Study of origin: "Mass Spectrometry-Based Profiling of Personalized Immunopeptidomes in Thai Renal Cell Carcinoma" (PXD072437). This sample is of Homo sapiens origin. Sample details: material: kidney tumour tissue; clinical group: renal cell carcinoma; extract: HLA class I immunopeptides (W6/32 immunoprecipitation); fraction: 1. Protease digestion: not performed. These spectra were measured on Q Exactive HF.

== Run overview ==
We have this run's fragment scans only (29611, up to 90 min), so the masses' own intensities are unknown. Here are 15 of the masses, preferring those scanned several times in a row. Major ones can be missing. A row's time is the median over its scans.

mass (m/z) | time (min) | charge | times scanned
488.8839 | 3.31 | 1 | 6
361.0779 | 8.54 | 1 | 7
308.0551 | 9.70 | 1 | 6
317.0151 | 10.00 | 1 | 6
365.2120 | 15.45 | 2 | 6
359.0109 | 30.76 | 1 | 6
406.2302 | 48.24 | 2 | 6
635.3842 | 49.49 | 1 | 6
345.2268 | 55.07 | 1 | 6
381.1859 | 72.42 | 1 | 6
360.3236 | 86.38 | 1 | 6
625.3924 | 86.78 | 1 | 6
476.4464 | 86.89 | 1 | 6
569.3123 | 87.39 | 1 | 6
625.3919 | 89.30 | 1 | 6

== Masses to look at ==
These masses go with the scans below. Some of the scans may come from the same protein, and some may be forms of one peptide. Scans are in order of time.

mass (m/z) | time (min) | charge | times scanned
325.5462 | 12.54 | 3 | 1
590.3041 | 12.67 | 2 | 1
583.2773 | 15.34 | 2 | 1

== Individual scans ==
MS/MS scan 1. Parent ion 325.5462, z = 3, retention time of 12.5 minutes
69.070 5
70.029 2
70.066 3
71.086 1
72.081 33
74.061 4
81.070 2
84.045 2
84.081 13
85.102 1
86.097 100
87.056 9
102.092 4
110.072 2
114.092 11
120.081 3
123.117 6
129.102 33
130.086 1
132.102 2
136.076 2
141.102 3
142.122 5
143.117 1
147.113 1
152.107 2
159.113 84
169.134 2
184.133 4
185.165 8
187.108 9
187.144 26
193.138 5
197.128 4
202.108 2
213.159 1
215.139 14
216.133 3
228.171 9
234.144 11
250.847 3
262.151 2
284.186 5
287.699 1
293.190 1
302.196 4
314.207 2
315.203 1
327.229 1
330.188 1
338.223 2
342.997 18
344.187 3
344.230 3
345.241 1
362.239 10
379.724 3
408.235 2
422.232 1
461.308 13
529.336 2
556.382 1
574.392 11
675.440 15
Assignments: 147.113 = y1+ | 74.061 = y1++ | 234.144 = y2+ | 362.239 = y3+ | 461.308 = y4+ | 574.392 = y5+ | 287.699 = y5++ | 675.440 = y6+ | 338.223 = y6++ | 187.108 = b2+ | 129.102 = y1-H2O+ | 130.086 = y1-NH3+ | 216.133 = y2-H2O+ | 344.230 = y3-H2O+ | 556.382 = y5-H2O+ | 159.113 = a2+ | 185.165 = VI-CO internal | 187.144 = IT-CO internal | 197.128 = IT-H2O internal | 213.159 = VI internal | 215.139 = IT internal | 228.171 = VK internal | 314.207 = VIT internal | 315.203 = VKS internal | 72.081 = V immonium | 84.081 = K-NH3 immonium | 86.097 = L/I immonium
Peptide: SVITIVKSK
Estimated confidence: 99%
Source protein: Transcription factor MafG (MAFG, O15525)

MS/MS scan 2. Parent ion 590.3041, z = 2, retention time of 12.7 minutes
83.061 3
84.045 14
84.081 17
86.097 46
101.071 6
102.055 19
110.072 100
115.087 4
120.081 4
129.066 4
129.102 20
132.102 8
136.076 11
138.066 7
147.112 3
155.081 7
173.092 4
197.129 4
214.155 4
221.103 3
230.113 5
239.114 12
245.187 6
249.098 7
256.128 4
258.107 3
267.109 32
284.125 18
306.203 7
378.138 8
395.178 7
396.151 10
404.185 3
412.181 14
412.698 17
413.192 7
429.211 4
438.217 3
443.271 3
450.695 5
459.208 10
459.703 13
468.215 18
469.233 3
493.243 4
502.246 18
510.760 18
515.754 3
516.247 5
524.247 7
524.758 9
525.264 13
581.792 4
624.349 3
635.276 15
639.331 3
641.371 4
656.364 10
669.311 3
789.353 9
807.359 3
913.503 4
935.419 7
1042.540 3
Assignments: 132.102 = y1+ | 245.187 = y2+ | 656.364 = y6+ | 913.503 = y8+ | 1042.540 = y9+ | 267.109 = b2+ | 396.151 = b3+ | 524.247 = b4+ | 807.359 = b7+ | 404.185 = b7++ | 935.419 = b8+ | 468.215 = b8++ | 524.758 = b9++ | 639.331 = y6-NH3+ | 249.098 = b2-H2O+ | 378.138 = b3-H2O+ | 789.353 = b7-H2O+ | 395.178 = b7-H2O++ | 459.208 = b8-H2O++ | 459.703 = b8-NH3++ | 515.754 = b9-H2O++ | 516.247 = b9-NH3++ | 239.114 = a2+ | 581.792 = parent-NH3++ | 155.081 = PG internal | 230.113 = EQ-CO internal | 258.107 = EQ internal | 284.125 = PGE internal | 412.181 = PGEQ internal | 525.264 = PGEQI internal | 84.045 = E-H2O immonium | 84.081 = K-NH3 immonium | 86.097 = L/I immonium | 101.071 = Q immonium | 102.055 = E immonium | 110.072 = H immonium
Peptide: HEEKPGEQIL
Estimated confidence: 99%
Source protein: Transport and Golgi organization protein 1 homolog (MIA3, Q5JRA6)

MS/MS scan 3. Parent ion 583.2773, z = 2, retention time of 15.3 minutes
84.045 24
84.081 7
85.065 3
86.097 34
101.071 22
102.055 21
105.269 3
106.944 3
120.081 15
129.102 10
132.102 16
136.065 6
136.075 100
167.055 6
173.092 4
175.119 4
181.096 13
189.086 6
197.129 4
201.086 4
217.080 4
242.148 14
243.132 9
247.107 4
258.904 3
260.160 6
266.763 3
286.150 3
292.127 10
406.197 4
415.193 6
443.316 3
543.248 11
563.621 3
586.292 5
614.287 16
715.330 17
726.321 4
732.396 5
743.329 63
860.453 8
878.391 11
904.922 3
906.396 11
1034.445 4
Assignments: 132.102 = y1+ | 260.160 = y2+ | 286.150 = b2+ | 415.193 = b3+ | 543.248 = b4+ | 614.287 = b5+ | 743.329 = b6+ | 906.396 = b7+ | 1034.445 = b8+ | 242.148 = y2-H2O+ | 243.132 = y2-NH3+ | 406.197 = y3-NH3+ | 586.292 = a5+ | 715.330 = a6+ | 173.092 = AE-CO internal | 201.086 = AE internal | 292.127 = YQ internal | 84.045 = E-H2O immonium | 86.097 = L/I immonium | 101.071 = Q immonium | 102.055 = E immonium | 136.075 = Y immonium
Peptide: REEQAEYQL
Estimated confidence: 99%
Source protein: Cadherin-16 (CDH16, O75309)

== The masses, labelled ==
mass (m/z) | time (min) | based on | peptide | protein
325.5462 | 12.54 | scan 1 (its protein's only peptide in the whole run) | SVITIVKSK | MAFG (rests on one peptide)
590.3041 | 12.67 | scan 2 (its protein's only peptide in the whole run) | HEEKPGEQIL | MIA3 (rests on one peptide)
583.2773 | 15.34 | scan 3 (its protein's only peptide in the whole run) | REEQAEYQL | CDH16 (rests on one peptide)